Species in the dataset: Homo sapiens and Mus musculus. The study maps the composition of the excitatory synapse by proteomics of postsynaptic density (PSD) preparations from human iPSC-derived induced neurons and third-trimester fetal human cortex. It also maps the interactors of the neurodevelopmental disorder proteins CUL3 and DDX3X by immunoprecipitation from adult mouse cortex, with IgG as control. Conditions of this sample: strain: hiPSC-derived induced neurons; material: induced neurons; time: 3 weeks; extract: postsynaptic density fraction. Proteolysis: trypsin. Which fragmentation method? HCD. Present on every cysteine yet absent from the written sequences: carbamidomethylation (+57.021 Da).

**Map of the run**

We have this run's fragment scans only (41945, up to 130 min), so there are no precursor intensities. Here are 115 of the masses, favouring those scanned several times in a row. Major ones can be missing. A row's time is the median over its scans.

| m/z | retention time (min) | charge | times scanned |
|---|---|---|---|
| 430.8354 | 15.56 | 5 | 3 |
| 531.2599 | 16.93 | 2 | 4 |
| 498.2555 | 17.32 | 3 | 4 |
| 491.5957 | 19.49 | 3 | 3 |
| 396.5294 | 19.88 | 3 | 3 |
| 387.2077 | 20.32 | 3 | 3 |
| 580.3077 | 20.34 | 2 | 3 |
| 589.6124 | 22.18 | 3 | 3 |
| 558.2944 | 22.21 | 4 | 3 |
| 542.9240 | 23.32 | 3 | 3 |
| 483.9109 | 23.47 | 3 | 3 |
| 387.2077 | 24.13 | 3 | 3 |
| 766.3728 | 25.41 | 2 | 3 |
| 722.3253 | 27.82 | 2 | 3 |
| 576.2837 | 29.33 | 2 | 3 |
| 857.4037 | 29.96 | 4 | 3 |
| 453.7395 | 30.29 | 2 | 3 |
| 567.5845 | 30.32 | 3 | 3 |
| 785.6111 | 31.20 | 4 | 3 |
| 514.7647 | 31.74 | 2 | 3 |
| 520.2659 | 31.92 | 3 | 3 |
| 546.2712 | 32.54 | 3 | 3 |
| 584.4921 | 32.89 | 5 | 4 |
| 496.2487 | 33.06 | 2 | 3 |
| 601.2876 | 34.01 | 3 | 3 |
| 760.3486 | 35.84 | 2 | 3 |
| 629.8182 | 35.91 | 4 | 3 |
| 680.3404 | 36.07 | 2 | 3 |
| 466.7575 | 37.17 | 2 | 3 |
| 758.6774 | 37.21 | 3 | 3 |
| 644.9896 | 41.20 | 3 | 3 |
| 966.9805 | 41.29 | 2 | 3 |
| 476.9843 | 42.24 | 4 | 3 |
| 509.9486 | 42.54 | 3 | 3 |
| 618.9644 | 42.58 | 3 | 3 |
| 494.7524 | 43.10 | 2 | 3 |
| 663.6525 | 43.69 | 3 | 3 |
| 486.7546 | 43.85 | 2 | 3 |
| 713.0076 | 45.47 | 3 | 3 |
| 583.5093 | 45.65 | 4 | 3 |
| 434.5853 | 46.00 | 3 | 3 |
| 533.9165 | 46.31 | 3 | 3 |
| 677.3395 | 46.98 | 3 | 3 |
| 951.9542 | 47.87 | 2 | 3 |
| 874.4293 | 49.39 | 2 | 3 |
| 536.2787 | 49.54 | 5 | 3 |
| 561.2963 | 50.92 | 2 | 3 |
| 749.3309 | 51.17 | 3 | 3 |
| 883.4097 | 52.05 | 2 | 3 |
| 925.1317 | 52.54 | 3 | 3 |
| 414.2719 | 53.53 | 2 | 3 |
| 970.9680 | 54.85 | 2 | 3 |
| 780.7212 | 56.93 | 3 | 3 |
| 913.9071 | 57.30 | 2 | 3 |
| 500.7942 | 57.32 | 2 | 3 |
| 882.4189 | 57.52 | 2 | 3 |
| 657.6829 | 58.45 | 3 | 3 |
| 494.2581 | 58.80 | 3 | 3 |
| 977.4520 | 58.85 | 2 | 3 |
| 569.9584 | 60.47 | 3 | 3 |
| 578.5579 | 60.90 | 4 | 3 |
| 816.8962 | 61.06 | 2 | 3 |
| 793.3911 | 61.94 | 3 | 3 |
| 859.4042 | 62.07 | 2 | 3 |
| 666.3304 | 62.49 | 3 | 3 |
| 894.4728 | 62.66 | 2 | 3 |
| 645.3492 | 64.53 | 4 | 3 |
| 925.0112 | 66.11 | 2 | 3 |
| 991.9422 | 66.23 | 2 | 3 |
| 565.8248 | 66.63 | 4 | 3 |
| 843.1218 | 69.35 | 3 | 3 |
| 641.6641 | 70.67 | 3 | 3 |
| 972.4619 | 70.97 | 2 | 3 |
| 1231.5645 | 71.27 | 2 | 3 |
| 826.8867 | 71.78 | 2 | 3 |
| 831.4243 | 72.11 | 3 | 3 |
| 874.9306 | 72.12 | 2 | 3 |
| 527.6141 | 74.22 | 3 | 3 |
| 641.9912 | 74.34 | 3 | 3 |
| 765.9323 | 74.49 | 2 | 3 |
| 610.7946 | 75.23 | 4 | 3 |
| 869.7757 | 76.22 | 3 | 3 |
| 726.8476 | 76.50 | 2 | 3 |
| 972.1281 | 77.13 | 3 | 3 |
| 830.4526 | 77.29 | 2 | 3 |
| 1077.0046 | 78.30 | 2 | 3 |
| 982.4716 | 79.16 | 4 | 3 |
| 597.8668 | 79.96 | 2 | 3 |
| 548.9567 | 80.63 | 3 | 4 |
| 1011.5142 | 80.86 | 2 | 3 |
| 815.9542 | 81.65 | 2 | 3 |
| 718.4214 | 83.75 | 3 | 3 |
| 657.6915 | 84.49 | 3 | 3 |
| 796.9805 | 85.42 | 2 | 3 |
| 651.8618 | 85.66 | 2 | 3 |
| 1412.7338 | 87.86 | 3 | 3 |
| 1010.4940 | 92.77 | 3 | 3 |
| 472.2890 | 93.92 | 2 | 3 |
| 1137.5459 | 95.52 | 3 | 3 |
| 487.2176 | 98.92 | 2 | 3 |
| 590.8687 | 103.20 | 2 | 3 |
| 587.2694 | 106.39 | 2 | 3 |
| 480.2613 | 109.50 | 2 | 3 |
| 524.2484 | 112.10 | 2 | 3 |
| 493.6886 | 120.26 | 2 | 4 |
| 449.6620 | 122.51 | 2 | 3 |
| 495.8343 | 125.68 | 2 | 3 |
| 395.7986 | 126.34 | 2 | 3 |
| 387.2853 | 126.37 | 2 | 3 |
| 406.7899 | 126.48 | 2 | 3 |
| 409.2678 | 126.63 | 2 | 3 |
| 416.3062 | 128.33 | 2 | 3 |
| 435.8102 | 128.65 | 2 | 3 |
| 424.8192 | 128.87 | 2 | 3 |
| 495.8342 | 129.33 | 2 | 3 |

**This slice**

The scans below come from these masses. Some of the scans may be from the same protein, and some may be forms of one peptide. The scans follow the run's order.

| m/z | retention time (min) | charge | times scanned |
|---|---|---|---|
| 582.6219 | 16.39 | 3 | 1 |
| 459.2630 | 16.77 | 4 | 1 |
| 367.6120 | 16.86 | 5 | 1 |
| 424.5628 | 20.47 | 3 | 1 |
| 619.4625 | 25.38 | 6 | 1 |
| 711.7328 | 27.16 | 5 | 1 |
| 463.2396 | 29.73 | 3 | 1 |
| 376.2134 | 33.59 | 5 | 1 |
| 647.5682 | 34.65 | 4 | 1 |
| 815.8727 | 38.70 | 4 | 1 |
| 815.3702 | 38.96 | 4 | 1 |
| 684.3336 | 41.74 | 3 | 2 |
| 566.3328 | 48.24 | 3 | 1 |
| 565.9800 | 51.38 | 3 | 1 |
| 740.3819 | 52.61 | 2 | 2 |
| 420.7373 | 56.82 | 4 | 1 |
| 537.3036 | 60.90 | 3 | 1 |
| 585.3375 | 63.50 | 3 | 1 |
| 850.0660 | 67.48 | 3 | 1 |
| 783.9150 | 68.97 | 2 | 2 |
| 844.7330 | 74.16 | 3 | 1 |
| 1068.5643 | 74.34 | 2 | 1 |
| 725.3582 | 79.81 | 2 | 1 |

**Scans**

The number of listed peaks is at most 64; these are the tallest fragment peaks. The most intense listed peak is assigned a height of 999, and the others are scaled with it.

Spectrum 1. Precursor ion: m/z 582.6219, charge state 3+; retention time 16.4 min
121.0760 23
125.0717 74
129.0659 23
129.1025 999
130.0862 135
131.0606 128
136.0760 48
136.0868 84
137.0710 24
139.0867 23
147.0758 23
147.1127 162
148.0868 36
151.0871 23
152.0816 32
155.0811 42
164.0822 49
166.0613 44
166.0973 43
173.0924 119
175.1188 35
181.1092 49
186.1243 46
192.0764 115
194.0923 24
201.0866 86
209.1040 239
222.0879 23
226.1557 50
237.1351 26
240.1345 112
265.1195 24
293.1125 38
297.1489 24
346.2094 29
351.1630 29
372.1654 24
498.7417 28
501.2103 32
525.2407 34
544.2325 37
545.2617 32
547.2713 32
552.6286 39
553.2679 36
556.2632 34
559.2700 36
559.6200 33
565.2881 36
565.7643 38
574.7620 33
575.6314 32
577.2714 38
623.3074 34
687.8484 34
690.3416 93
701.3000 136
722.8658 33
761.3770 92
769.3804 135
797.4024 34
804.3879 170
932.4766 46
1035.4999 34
Putative peptide: AHYEAEIKNSQEAQK
Certainty: 99%
Lower-ranked matches: none found
From: Glomulin (GLMN, Q92990)
Peak annotations: y1 (147.1127), y3 (346.2094), y6 (690.3416), y7 (804.3879), y8 (932.4766), y12(2+) (687.8484), y13(2+) (769.3804), b2 (209.1040), b3 (372.1654), b4 (501.2103), y1-H2O (129.1025), y1-NH3 (130.0862), a2 (181.1092), imm Y (136.0760)

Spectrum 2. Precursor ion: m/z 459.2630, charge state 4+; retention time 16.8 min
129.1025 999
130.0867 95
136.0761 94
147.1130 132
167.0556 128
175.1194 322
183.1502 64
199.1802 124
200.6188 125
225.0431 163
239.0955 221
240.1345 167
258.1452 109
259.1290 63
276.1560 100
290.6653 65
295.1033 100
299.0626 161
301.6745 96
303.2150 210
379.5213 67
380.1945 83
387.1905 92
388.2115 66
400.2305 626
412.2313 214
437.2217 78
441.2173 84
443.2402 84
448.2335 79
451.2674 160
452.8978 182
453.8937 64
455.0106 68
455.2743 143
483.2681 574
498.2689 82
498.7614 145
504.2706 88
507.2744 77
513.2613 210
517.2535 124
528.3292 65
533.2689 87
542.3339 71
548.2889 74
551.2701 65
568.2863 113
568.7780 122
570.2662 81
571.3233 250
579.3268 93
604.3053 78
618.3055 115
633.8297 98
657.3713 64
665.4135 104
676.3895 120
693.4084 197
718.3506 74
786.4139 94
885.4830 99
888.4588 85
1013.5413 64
Putative peptide: RPSAAPIKQVEEKPQR
Certainty: 99%
Lower-ranked matches: none found
From: Cytoskeleton-associated protein 5 (CKAP5, Q14008)
Peak annotations: y1 (175.1194), y3 (400.2305), y3(2+) (200.6188), y4 (528.3292), y5 (657.3713), y6 (786.4139), y7 (885.4830), y7(2+) (443.2402), y8 (1013.5413), y8(2+) (507.2744), y9(2+) (571.3233), y11(2+) (676.3895), y11(3+) (451.2674), b4 (412.2313), b5 (483.2681), b6(2+) (290.6653), b7 (693.4084), y8-H2O(2+) (498.2689), y8-NH3(2+) (498.7614), a5 (455.2743), a7 (665.4135), precursor-NH3(4+) (455.0106), AAP internal (240.1345), EEK internal (387.1905)

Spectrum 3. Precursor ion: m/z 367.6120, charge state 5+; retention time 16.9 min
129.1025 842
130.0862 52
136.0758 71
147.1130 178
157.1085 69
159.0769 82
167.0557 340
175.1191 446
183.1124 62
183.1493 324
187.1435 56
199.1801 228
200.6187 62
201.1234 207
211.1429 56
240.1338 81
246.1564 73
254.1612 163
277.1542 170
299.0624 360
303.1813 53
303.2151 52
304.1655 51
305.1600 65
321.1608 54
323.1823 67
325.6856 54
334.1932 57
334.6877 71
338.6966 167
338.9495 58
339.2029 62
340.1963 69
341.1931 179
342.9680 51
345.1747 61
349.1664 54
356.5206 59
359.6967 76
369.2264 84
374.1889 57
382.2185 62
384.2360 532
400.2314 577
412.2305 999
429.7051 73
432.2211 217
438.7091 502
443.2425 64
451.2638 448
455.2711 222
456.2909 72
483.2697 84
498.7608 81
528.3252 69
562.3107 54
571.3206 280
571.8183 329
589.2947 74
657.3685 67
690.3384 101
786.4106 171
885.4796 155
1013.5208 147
Same neutral mass as scan 2, at another charge and at about the same time. Recurring here: that scan's y3(2+), y4, y5, y6, y7, y7(2+), y9(2+) and y11(3+).
Putative peptide: RPSAAPIKQVEEKPQR
Certainty: 99%
Lower-ranked matches: none found
From: Cytoskeleton-associated protein 5 (CKAP5, Q14008)
Peak annotations: y1 (175.1191), y2 (303.1813), y3 (400.2314), y3(2+) (200.6187), y4 (528.3252), y5 (657.3685), y6 (786.4106), y7 (885.4796), y7(2+) (443.2425), y9(2+) (571.3206), y11(3+) (451.2638), b2 (254.1612), b3 (341.1931), b4 (412.2305), b5 (483.2697), y1-H2O (157.1085), y3-H2O (382.2185), y8-NH3(2+) (498.7608), b3-H2O (323.1823), b6-H2O (562.3107), b7-NH3(2+) (338.6966), a4 (384.2360), a5 (455.2711), SA internal (159.0769), PI-CO internal (183.1493), PI internal (211.1429), AAP internal (240.1338), y9(2+) 13C (571.8183)

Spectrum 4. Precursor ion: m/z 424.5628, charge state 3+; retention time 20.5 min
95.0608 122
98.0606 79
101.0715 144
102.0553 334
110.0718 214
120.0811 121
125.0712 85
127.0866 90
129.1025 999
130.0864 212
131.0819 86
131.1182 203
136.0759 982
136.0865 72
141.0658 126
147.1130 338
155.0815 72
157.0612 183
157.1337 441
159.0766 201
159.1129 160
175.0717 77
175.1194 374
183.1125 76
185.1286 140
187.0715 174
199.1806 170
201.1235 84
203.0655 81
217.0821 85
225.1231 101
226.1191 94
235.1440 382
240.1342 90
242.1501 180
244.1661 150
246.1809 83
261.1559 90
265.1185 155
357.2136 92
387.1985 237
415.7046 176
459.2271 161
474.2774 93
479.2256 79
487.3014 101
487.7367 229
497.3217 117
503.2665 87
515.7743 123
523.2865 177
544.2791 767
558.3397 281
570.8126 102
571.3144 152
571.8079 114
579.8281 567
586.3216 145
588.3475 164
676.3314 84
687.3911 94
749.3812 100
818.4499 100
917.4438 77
Putative peptide: LQLSGPSDGNKR
Certainty: 90%
Lower-ranked matches: none found
From: Protein FAM171A2 (FAM171A2, A8MVW0)
Peak annotations: y1 (175.1194), y4 (474.2774), y6 (676.3314), y7(2+) (387.1985), y8(2+) (415.7046), y9 (917.4438), y9(2+) (459.2271), y10(2+) (515.7743), b2 (242.1501), b2-NH3 (225.1231), imm Q (101.0715)

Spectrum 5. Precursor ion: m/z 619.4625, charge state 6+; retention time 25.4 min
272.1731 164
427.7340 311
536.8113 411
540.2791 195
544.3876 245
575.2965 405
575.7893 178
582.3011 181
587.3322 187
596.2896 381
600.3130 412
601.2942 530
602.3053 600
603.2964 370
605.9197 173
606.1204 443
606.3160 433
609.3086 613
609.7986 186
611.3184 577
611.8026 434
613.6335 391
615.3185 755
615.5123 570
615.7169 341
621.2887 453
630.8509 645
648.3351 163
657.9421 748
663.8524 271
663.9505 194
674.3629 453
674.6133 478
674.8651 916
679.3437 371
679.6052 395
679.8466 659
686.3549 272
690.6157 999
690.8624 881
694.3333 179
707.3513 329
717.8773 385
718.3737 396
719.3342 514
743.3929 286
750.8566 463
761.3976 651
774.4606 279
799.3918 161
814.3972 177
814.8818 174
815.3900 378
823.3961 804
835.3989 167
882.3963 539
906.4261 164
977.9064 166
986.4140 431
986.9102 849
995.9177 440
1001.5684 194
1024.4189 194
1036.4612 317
Putative peptide: EQHQHSDLDSNQTHSSGTVTSSSSTANIDDLKKR selected as M+1
Certainty: 80%
Lower-ranked matches: none found
From: Cytoskeleton-associated protein 5 (CKAP5, Q14008), if the peptide is right
Peak annotations: y4 (544.3876), y6 (774.4606), y8 (1001.5684), y9(2+) (536.8113), y10(2+) (587.3322), y11(2+) (630.8509), y12(2+) (674.3629), y13(2+) (717.8773), y14(2+) (761.3976), b18(3+) (663.9505), b18-H2O(2+) (986.4140), b18-NH3(2+) (986.9102), y12(2+) 13C (674.8651), y13(2+) 13C (718.3737)

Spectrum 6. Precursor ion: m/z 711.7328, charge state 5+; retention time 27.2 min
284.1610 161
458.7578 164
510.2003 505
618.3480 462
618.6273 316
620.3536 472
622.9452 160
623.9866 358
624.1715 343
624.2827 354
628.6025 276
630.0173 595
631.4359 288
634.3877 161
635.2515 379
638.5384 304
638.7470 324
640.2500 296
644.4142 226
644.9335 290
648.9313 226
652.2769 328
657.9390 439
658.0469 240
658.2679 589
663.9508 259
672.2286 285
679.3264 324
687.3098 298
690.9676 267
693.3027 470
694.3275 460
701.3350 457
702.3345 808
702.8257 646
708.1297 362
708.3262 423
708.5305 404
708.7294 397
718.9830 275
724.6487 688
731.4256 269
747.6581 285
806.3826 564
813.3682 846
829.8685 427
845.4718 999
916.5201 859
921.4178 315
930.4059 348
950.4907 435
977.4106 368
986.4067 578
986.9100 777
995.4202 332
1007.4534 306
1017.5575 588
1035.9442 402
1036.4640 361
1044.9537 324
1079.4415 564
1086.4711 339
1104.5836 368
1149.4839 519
Putative peptide: EQHQHSDLDSNQTHSSGTVTSSSSTANIDDLKK
Certainty: 90%
Lower-ranked matches: none found
From: Cytoskeleton-associated protein 5 (CKAP5, Q14008)
Peak annotations: y5 (618.3480), y6 (731.4256), y7 (845.4718), y8 (916.5201), y8(2+) (458.7578), y9 (1017.5575), y10 (1104.5836), b18(2+) (995.4202), b18(3+) (663.9508), b19(2+) (1044.9537), b18-H2O(2+) (986.4067), b18-NH3(2+) (986.9100), b19-H2O(2+) (1035.9442), b20-H2O(2+) (1086.4711), precursor-H2O(5+) (708.1297), precursor-NH3(5+) (708.3262), precursor-NH3(5+) 13C (708.5305), precursor-NH3(5+) 13C2 (708.7294)

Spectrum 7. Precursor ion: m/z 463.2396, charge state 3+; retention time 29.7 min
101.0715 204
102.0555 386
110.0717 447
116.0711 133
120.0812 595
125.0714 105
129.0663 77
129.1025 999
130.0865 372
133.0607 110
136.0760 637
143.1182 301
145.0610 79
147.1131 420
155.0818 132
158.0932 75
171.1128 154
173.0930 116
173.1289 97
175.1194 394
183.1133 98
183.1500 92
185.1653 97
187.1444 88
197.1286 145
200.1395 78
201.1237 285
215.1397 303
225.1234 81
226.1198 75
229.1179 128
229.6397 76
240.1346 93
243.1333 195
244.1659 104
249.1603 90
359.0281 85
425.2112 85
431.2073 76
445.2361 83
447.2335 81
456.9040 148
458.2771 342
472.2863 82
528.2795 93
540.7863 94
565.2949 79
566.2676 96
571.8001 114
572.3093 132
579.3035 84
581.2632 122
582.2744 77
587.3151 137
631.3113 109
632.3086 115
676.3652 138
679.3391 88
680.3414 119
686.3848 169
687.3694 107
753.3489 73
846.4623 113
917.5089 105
Putative peptide: KSPGADVTCSLPR
Certainty: 90%
Lower-ranked matches: none found
From: Autophagy-related protein 2 homolog B (ATG2B, Q96BY7)
Peak annotations: y1 (175.1194), y4 (472.2863), y5 (632.3086), y1-NH3 (158.0932)

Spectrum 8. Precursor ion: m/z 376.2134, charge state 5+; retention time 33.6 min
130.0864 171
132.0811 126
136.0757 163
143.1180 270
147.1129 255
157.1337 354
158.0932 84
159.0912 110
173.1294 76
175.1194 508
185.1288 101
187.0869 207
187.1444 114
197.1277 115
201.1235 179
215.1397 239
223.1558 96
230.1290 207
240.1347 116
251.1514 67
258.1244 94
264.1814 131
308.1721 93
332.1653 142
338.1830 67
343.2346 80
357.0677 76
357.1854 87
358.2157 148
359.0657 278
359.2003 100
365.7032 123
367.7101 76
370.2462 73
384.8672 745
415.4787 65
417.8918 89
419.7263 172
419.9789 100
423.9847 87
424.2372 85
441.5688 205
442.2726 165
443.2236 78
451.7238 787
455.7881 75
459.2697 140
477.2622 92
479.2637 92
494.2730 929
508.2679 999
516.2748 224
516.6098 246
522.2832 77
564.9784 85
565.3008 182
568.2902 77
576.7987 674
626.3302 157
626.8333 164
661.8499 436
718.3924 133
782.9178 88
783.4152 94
Putative peptide: ALKEIAVHIGDRDNAVR
Certainty: 99%
Lower-ranked matches: none found
From: Cytoskeleton-associated protein 5 (CKAP5, Q14008)
Peak annotations: y1 (175.1194), y4 (459.2697), y6(2+) (365.7032), y8(2+) (451.7238), y9(2+) (508.2679), y10(2+) (576.7987), y10(3+) (384.8672), y11(2+) (626.3302), y11(3+) (417.8918), y12(2+) (661.8499), y12(3+) (441.5688), y13(2+) (718.3924), y13(3+) (479.2637), y14(2+) (782.9178), y14(3+) (522.2832), y15(3+) (564.9784), b2 (185.1288), b4 (442.2726), y1-NH3 (158.0932), y6-NH3(2+) (357.1854), y10-NH3(2+) (568.2902), a2 (157.1337), HI-CO internal (223.1558), HI internal (251.1514), AVH internal (308.1721), y11(2+) 13C (626.8333), y14(2+) 13C (783.4152)

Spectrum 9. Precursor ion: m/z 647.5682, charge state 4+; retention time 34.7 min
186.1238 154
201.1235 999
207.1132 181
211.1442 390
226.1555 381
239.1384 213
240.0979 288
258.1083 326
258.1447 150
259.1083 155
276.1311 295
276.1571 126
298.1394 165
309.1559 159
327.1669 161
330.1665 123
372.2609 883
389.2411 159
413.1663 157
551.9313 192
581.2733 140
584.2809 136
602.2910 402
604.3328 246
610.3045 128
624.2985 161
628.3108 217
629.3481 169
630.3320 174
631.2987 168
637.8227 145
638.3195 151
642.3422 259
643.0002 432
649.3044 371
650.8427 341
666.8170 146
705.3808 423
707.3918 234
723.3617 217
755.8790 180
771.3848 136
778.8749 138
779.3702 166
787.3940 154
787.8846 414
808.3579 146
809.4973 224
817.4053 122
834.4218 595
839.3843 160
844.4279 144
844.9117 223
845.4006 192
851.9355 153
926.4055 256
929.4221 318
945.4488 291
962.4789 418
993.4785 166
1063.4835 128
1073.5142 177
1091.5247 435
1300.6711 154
Putative peptide: FQPASAPAEDCISSSTEPKPDPKK
Certainty: 90%
Lower-ranked matches: none found
From: Cytoskeleton-associated protein 5 (CKAP5, Q14008)
Peak annotations: y3 (372.2609), y7 (809.4973), y12 (1300.6711), y12(2+) (650.8427), y13(2+) (707.3918), y14(2+) (787.3940), y15(2+) (844.9117), y18(2+) (993.4785), y22(3+) (771.3848), b2 (276.1311), b6 (602.2910), y14-NH3(2+) (778.8749), b2-NH3 (259.1083), b6-H2O (584.2809), PAE internal (298.1394), PASA internal (327.1669), PAED internal (413.1663), y14-NH3(2+) 13C (779.3702)

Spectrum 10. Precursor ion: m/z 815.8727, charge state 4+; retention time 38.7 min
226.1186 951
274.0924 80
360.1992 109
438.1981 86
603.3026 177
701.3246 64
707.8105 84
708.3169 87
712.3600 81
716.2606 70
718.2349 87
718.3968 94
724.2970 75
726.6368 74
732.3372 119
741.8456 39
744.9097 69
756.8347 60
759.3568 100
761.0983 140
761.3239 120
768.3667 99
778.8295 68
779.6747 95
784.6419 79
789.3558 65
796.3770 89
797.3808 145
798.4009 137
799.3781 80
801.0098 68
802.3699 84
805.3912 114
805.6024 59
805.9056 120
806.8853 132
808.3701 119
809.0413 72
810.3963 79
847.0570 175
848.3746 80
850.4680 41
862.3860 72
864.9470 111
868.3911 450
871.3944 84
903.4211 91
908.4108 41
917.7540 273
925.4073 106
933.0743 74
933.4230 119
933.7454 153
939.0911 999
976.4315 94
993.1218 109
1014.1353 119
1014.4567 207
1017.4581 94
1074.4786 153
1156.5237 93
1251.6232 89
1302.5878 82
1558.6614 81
Putative peptide: AFPQPDPQRPQM[+15.9949]PGHSGPGGEGGGGGGEGWGAGR selected as M+2
Certainty: 85%
Lower-ranked matches: none found
From: Protein FAM171A2 (FAM171A2, A8MVW0)
Peak annotations: y4 (360.1992), y6 (603.3026), y7 (732.3372), y8 (789.3558), y10 (903.4211), y12 (1017.4581), y13 (1074.4786), y17(2+) (707.8105), y19 (1558.6614), y20(2+) (848.3746), y22(2+) (925.4073), y28(3+) (868.3911), y30(3+) (939.0911), y32(3+) (1014.1353), precursor-CH4SO(4+) (799.3781), PQPD internal (438.1981), y17(2+) 13C (708.3169)

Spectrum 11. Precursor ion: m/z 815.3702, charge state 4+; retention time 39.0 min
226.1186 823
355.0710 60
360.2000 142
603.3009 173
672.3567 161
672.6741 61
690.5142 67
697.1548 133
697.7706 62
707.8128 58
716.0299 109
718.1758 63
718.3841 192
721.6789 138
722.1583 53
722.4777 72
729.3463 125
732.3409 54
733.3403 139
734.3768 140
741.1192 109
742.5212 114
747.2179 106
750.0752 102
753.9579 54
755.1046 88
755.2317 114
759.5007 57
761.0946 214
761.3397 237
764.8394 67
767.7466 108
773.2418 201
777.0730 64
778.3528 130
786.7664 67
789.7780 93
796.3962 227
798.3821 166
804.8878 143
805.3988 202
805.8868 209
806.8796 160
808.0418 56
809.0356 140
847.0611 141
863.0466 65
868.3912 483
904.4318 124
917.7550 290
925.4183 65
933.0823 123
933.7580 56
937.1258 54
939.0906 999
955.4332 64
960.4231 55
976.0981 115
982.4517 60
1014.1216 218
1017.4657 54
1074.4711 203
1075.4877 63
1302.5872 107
Putative peptide: AFPQPDPQRPQM[+15.9949]PGHSGPGGEGGGGGGEGWGAGR
Certainty: 90%
Lower-ranked matches: none found
From: Protein FAM171A2 (FAM171A2, A8MVW0)
Peak annotations: y4 (360.2000), y6 (603.3009), y7 (732.3409), y11 (960.4231), y12 (1017.4657), y13 (1074.4711), y17(2+) (707.8128), y22(2+) (925.4183), y28(3+) (868.3912), y30(3+) (939.0906), y32(3+) (1014.1216)

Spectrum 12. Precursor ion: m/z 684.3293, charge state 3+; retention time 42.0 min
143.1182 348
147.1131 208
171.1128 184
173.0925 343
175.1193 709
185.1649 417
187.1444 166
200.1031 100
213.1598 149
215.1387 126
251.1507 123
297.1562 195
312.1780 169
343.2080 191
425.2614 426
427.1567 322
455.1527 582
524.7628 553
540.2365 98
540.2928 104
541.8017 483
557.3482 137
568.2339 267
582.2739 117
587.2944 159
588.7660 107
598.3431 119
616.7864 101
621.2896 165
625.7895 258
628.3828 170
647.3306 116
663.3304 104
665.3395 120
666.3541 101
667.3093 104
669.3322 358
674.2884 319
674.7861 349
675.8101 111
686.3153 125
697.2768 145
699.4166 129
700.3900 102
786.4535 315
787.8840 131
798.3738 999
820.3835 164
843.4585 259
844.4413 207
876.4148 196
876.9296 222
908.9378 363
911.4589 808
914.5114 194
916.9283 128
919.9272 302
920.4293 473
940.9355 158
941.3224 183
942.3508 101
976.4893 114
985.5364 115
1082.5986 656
Putative peptide: AVELM[+15.9949]DRTEM[+15.9949]PCQALVR
Certainty: 90%
Lower-ranked matches: none found
From: Cytoskeleton-associated protein 5 (CKAP5, Q14008)
Peak annotations: y1 (175.1193), y7 (843.4585), y14(2+) (876.4148), y15(2+) (940.9355), b2 (171.1128), y15-CH4SO(2+) (908.9378), a2 (143.1182)

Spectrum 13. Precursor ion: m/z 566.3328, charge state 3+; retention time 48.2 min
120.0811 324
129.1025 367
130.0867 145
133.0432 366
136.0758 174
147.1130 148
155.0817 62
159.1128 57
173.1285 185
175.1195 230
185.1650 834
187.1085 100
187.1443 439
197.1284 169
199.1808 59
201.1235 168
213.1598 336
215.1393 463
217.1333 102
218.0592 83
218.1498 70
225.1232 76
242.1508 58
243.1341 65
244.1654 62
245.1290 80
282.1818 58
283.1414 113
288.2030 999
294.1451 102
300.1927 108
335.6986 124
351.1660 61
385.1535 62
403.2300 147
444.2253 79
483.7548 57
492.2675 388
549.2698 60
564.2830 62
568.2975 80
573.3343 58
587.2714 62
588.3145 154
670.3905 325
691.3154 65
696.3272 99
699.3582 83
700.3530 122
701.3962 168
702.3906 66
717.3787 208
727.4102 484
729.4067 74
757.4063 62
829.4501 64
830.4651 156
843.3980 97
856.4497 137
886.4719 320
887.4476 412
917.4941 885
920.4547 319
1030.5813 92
Putative peptide: KEALESVEVLIKNPK
Certainty: 90%
Lower-ranked matches: none found
From: Cytoskeleton-associated protein 5 (CKAP5, Q14008)
Peak annotations: y1 (147.1130), y2 (244.1654), y5(2+) (300.1927), b7 (757.4063), b12(2+) (670.3905), b13(2+) (727.4102), y1-H2O (129.1025), y1-NH3 (130.0867), a7 (729.4067)

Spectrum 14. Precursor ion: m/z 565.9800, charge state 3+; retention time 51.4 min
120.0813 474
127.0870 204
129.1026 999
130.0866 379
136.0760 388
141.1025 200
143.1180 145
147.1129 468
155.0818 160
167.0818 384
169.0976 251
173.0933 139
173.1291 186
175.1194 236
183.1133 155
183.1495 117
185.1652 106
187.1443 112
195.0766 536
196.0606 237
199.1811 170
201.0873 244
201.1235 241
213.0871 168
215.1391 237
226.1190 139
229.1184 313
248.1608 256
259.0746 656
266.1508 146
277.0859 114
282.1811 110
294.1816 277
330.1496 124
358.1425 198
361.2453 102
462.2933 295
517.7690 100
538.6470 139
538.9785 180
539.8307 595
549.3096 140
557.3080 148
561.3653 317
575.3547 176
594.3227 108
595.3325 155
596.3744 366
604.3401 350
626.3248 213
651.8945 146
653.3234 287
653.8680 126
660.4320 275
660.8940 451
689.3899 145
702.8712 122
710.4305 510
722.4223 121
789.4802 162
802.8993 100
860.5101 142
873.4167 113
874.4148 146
Putative peptide: EM[+15.9949]VELPLRHPALFK
Certainty: 99%
Lower-ranked matches: none found
From: Transitional endoplasmic reticulum ATPase (VCP, P55072)
Peak annotations: y1 (147.1129), y2 (294.1816), y5 (575.3547), y9(2+) (539.8307), y10(2+) (596.3744), y11(2+) (660.8940), y12(2+) (710.4305), b2 (277.0859), y1-H2O (129.1026), y1-NH3 (130.0866), y11-H2O(2+) (651.8945), b2-CH4SO (213.0871), b2-H2O (259.0746), b3-H2O (358.1425), PAL internal (282.1811), imm F (120.0813)

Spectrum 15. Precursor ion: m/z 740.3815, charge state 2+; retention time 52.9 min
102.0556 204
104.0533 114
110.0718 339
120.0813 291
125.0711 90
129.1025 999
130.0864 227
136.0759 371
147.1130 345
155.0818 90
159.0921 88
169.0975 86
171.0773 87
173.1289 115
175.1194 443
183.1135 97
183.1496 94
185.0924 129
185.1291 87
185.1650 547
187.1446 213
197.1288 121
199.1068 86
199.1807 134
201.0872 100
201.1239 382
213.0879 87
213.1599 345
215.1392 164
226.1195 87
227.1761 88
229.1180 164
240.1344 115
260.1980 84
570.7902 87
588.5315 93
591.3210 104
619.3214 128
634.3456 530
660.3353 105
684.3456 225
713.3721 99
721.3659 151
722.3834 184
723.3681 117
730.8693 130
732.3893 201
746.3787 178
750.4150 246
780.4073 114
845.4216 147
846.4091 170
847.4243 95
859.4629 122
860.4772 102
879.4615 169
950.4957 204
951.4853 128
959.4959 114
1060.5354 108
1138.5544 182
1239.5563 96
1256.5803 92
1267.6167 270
Putative peptide: IVEGMAEGGFTQIK
Certainty: 99%
Lower-ranked matches: none found
From: Pikachurin (EGFLAM, Q63HQ2)
Peak annotations: y1 (147.1130), y2 (260.1980), y7 (750.4150), y8 (879.4615), y9 (950.4957), y11 (1138.5544), b2 (213.1599), y1-H2O (129.1025), y1-NH3 (130.0864), a2 (185.1650), imm E (102.0556), imm M (104.0533), imm F (120.0813)

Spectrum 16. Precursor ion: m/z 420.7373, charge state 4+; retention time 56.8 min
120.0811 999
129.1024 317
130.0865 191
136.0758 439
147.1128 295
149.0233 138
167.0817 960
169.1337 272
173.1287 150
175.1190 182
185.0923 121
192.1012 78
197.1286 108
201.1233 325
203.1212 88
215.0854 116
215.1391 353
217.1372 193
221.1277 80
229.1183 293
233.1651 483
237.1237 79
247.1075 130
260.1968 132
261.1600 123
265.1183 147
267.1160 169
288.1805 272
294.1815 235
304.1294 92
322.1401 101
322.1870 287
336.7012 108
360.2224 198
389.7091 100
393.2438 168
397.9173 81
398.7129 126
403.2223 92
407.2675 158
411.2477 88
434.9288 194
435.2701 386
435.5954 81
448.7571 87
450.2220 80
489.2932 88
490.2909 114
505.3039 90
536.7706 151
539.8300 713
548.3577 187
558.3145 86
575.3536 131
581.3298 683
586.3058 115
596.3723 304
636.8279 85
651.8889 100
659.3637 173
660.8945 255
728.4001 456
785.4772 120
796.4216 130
Compared with scan 14, the neutral mass is about 16.00 Da lighter. Shared peaks include that scan's y1, y2, y5, y9(2+), y10(2+) and y11(2+).
Putative peptide: EMVELPLRHPALFK
Certainty: 99%
Lower-ranked matches: none found
From: Transitional endoplasmic reticulum ATPase (VCP, P55072)
Peak annotations: y1 (147.1128), y2 (294.1815), y3 (407.2675), y5 (575.3536), y5(2+) (288.1805), y9(2+) (539.8300), y9(3+) (360.2224), y10(2+) (596.3723), y10(3+) (397.9173), y11(2+) (660.8945), y1-H2O (129.1024), y1-NH3 (130.0865), y11-H2O(2+) (651.8889), imm F (120.0811)

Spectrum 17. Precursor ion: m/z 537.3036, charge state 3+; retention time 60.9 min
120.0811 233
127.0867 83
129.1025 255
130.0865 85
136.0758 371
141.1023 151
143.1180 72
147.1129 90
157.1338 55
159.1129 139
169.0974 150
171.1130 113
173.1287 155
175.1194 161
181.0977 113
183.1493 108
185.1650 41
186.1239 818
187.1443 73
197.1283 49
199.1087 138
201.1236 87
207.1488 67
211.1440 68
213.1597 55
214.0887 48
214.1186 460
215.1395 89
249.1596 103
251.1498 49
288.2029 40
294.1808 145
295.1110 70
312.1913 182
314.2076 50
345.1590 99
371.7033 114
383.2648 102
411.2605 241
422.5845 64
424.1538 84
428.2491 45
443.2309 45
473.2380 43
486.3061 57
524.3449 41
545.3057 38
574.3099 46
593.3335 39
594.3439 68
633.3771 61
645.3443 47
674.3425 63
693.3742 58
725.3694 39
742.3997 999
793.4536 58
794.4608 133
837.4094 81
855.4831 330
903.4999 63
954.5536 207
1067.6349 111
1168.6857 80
Putative peptide: NVMPTLVIPAHYVR
Certainty: 99%
Lower-ranked matches: none found
From: Protein FAM171A2 (FAM171A2, A8MVW0)
Peak annotations: y1 (175.1194), y4 (574.3099), y5 (645.3443), y6 (742.3997), y6(2+) (371.7033), y7 (855.4831), y7(2+) (428.2491), y8 (954.5536), y9 (1067.6349), y10 (1168.6857), y11(2+) (633.3771), y11(3+) (422.5845), b2 (214.1186), b3 (345.1590), y6-NH3 (725.3694), a2 (186.1239), PA-CO internal (141.1023), PA internal (169.0974), PT-CO internal (171.1130), PT-H2O internal (181.0977), IP-CO internal (183.1493), LV-CO internal (185.1650), TL-CO internal (187.1443), TL-H2O internal (197.1283), PT internal (199.1087), IP internal (211.1440), LV internal (213.1597), TL internal (215.1395), PTL-H2O internal (294.1808), PTL internal (312.1913), TLV internal (314.2076), PTLV internal (411.2605), MPTL internal (443.2309), PTLVI internal (524.3449), imm Y (136.0758)

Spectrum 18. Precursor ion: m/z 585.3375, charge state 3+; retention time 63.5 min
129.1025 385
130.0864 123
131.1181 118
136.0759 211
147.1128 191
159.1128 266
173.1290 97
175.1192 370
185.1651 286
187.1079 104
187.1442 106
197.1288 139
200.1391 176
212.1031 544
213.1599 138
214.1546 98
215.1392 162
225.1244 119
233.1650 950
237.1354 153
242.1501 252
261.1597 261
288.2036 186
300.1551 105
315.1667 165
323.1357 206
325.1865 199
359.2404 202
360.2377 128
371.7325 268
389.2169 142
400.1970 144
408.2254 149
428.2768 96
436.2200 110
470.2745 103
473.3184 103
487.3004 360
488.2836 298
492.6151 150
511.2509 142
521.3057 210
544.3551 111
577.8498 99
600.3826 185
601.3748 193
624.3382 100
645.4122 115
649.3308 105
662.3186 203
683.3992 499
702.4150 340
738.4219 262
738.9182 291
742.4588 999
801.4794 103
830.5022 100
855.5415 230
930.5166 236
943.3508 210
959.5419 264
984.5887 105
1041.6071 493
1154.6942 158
Putative peptide: FIQPNIGELPTALKGR
Certainty: 99%
Lower-ranked matches: none found
From: Cytoskeleton-associated protein 5 (CKAP5, Q14008)
Peak annotations: y1 (175.1192), y3 (360.2377), y4 (473.3184), y5 (544.3551), y6 (645.4122), y7 (742.4588), y7(2+) (371.7325), y8 (855.5415), y8(2+) (428.2768), y9 (984.5887), y10 (1041.6071), y10(2+) (521.3057), y11 (1154.6942), y11(2+) (577.8498), y13(2+) (683.3992), b2 (261.1597), b3 (389.2169), y14-H2O(2+) (738.4219), y14-NH3(2+) (738.9182), a2 (233.1650), PN internal (212.1031), IQ-CO internal (214.1546), IQ internal (242.1501), IGE internal (300.1551), PNI internal (325.1865), PNIGE internal (511.2509), PNIGEL internal (624.3382)

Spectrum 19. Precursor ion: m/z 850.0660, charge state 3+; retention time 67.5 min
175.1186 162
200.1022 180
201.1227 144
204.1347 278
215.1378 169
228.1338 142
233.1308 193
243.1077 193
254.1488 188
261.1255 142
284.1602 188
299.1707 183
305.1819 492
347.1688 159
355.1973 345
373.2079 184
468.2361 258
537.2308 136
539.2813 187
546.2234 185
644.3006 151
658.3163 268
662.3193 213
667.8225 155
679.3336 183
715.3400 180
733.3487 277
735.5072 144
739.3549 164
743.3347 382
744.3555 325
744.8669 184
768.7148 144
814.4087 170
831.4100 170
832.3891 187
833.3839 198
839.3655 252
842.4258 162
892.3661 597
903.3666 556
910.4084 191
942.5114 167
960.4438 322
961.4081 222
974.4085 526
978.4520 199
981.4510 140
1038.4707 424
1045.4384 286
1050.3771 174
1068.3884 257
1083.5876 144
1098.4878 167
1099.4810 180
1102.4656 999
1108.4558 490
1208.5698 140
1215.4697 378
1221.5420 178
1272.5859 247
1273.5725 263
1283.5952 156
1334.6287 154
Putative peptide: QAFTDVATGSLGQGLGAACGM[+15.9949]AYTGK
Certainty: 99%
Lower-ranked matches: none found
From: Transketolase (TKT, P29401)
Peak annotations: y2 (204.1347), y3 (305.1819), y4 (468.2361), y5 (539.2813), y7 (743.3347), y8 (903.3666), y9 (974.4085), y10 (1045.4384), y11 (1102.4656), y13 (1272.5859), b2 (200.1022), b3 (347.1688), b6 (662.3193), b7 (733.3487), b10 (978.4520), y8-CH4SO (839.3655), y9-CH4SO (910.4084), y11-CH4SO (1038.4707), y13-CH4SO (1208.5698), b5-NH3 (546.2234), b6-H2O (644.3006), b7-H2O (715.3400), b10-H2O (960.4438), b10-NH3 (961.4081), SL internal (201.1227), GLG internal (228.1338), GQG internal (243.1077), LGQ internal (299.1707)

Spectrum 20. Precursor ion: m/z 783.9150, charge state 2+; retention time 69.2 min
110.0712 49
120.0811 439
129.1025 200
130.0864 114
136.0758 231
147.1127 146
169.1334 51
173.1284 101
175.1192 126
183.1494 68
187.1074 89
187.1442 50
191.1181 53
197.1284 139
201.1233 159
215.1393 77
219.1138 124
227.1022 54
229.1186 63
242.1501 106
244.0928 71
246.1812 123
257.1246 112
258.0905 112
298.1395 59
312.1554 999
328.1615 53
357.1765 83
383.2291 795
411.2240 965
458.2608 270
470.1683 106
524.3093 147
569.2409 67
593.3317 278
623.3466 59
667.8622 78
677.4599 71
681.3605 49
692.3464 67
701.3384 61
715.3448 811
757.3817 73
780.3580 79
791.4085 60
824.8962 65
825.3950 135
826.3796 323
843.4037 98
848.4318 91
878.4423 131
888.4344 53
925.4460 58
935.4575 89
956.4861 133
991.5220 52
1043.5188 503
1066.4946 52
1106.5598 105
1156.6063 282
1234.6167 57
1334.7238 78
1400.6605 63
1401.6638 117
Putative peptide: [+26.0157]-LGDVISIQPCPDVK
Certainty: 90%
Lower-ranked matches: none found
From: Transitional endoplasmic reticulum ATPase (VCP, P55072)
Peak annotations: y1 (147.1127), y2 (246.1812), y4 (458.2608), y6 (715.3448), y7 (843.4037), y8 (956.4861), y9 (1043.5188), y10 (1156.6063), b2 (197.1284), b3 (312.1554), b4 (411.2240), b5 (524.3093), y1-H2O (129.1025), y1-NH3 (130.0864), y7-H2O (825.3950), y7-NH3 (826.3796), b6-H2O (593.3317), a2 (169.1334), a4 (383.2291), IS-CO internal (173.1284), IS internal (201.1233), IQ internal (242.1501), PC internal (258.0905), PCPD internal (470.1683), PCPDV internal (569.2409)

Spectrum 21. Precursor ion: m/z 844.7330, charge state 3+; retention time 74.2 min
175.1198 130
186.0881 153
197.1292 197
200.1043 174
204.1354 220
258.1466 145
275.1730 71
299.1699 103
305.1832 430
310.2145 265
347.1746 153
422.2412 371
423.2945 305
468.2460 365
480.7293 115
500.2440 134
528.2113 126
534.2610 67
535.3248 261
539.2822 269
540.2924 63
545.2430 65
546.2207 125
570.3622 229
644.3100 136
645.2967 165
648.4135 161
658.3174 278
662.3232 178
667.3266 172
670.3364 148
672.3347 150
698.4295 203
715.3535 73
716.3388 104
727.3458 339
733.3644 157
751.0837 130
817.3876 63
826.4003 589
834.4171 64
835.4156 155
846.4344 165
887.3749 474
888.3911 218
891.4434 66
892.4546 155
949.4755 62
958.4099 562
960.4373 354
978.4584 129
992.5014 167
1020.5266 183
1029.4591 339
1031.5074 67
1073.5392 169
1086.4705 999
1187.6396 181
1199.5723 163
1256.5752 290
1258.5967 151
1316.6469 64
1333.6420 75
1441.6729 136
Relative to scan 19, this peptide measures about 16.00 Da lighter. Recurring here: that scan's b3, b6, b7, b10, y2, y3, y4 and y5. Shifted by that mass: scan 19's y7 to 727.3458, y8 to 887.3749, y9 to 958.4099, y10 to 1029.4591, y11 to 1086.4705.
Putative peptide: QAFTDVATGSLGQGLGAACGMAYTGK
Certainty: 99%
Lower-ranked matches: none found
From: Transketolase (TKT, P29401)
Peak annotations: y2 (204.1354), y3 (305.1832), y4 (468.2460), y5 (539.2822), y7 (727.3458), y8 (887.3749), y9 (958.4099), y10 (1029.4591), y11 (1086.4705), y12 (1199.5723), y13 (1256.5752), y15 (1441.6729), b2 (200.1043), b3 (347.1746), b6 (662.3232), b7 (733.3644), b10 (978.4584), b14 (1333.6420), b5-H2O (545.2430), b5-NH3 (546.2207), b6-H2O (644.3100), b6-NH3 (645.2967), b7-H2O (715.3535), b7-NH3 (716.3388), b8-NH3 (817.3876), b10-H2O (960.4373), b11-H2O (1073.5392), b13-H2O (1258.5967), GQ internal (186.0881), GSL internal (258.1466)

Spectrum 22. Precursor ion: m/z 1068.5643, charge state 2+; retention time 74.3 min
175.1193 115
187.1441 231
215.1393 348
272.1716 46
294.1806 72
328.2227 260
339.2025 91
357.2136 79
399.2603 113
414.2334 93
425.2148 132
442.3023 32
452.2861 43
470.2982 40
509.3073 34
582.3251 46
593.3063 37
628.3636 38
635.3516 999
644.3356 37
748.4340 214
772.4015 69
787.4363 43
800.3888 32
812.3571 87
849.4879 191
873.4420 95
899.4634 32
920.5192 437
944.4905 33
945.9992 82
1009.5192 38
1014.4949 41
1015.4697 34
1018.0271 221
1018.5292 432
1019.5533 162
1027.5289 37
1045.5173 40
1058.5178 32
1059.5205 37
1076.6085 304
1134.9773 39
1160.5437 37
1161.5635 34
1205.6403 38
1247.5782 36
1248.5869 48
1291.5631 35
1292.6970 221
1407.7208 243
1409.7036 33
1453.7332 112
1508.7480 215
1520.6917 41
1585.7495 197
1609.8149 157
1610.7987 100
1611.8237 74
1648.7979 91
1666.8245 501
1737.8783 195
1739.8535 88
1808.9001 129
Putative peptide: TLLAAGTTDSEGVATLPLSYR
Certainty: 99%
Lower-ranked matches: none found
From: Protein FAM171A2 (FAM171A2, A8MVW0)
Peak annotations: y1 (175.1193), y3 (425.2148), y5 (635.3516), y6 (748.4340), y7 (849.4879), y8 (920.5192), y10 (1076.6085), y11 (1205.6403), y12 (1292.6970), y13 (1407.7208), y14 (1508.7480), y15 (1609.8149), y16 (1666.8245), y17 (1737.8783), y18 (1808.9001), y20(2+) (1018.0271), b2 (215.1393), b3 (328.2227), b4 (399.2603), b5 (470.2982), b7 (628.3636), y20-NH3(2+) (1009.5192), b5-H2O (452.2861), b6-H2O (509.3073), a2 (187.1441), a5 (442.3023), y20(2+) 13C (1018.5292)

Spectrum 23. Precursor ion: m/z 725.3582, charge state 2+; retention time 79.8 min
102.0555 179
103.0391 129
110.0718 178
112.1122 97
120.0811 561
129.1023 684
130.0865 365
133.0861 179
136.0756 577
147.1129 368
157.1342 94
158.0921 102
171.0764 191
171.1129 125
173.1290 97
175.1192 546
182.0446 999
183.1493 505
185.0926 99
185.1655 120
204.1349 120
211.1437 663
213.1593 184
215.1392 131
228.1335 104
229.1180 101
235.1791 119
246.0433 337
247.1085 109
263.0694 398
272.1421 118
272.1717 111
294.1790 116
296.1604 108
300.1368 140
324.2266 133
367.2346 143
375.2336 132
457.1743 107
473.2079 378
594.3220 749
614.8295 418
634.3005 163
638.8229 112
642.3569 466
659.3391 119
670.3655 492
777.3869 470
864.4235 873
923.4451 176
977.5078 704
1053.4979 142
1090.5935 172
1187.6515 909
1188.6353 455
Putative peptide: DM[+15.9949]PLLSCLESLR
Certainty: 99%
Lower-ranked matches: none found
From: Protein diaphanous homolog 1 (DIAPH1, O60610)
Peak annotations: y1 (175.1192), y3 (375.2336), y6 (777.3869), y7 (864.4235), y8 (977.5078), y9 (1090.5935), y10 (1187.6515), y10(2+) (594.3220), b2 (263.0694), b4 (473.2079), y1-NH3 (158.0921), y11-NH3(2+) (659.3391), PLL internal (324.2266), imm E (102.0555)

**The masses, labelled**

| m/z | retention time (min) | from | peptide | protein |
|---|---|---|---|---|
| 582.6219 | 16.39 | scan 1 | AHYEAEIKNSQEAQK | GLMN |
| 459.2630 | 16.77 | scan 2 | RPSAAPIKQVEEKPQR | CKAP5 |
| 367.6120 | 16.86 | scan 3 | RPSAAPIKQVEEKPQR | CKAP5 |
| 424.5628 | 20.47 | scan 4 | LQLSGPSDGNKR | FAM171A2 |
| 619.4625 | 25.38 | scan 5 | EQHQHSDLDSNQTHSSGTVTSSSSTANIDDLKKR selected as M+1 (uncertain) | CKAP5, if the peptide is right |
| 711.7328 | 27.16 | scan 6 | EQHQHSDLDSNQTHSSGTVTSSSSTANIDDLKK | CKAP5 |
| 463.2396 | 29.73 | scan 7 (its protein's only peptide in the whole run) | KSPGADVTCSLPR | ATG2B (rests on one peptide) |
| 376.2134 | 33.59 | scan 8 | ALKEIAVHIGDRDNAVR | CKAP5 |
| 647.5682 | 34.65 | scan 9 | FQPASAPAEDCISSSTEPKPDPKK | CKAP5 |
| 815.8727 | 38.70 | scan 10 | AFPQPDPQRPQM[+15.9949]PGHSGPGGEGGGGGGEGWGAGR selected as M+2 | FAM171A2 |
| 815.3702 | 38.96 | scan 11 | AFPQPDPQRPQM[+15.9949]PGHSGPGGEGGGGGGEGWGAGR | FAM171A2 |
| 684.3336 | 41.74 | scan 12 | AVELM[+15.9949]DRTEM[+15.9949]PCQALVR | CKAP5 |
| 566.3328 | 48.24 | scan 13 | KEALESVEVLIKNPK | CKAP5 |
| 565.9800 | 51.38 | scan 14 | EM[+15.9949]VELPLRHPALFK | VCP |
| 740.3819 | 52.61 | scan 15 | IVEGMAEGGFTQIK | EGFLAM |
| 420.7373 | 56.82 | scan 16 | EMVELPLRHPALFK | VCP |
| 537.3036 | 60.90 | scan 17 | NVMPTLVIPAHYVR | FAM171A2 |
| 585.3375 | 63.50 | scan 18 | FIQPNIGELPTALKGR | CKAP5 |
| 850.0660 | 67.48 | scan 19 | QAFTDVATGSLGQGLGAACGM[+15.9949]AYTGK | TKT |
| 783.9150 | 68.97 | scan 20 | [+26.0157]-LGDVISIQPCPDVK | VCP |
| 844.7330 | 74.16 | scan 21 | QAFTDVATGSLGQGLGAACGMAYTGK | TKT |
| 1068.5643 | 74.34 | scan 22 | TLLAAGTTDSEGVATLPLSYR | FAM171A2 |
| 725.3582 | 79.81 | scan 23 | DM[+15.9949]PLLSCLESLR | DIAPH1 |

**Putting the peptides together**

- Scans 2, 3, 6, 8, 9, 12, 13 and 18: 7 peptides of Cytoskeleton-associated protein 5 (CKAP5, Q14008). These scans cover residues 297-311, 626-642, 893-908, 1103-1126, 1367-1383, 1426-1441 and 1990-2022 of its 2032 residues. Scan 5 may belong here too.
- Scans 4, 10, 11, 17 and 22: 4 peptides of Protein FAM171A2 (FAM171A2, A8MVW0). These scans cover residues 68-88, 354-365, 535-548 and 575-608 of its 826 residues.
- Scans 14, 16 and 20: 2 peptides of Transitional endoplasmic reticulum ATPase (VCP, P55072). These scans cover residues 96-109 and 218-231 of its 806 residues.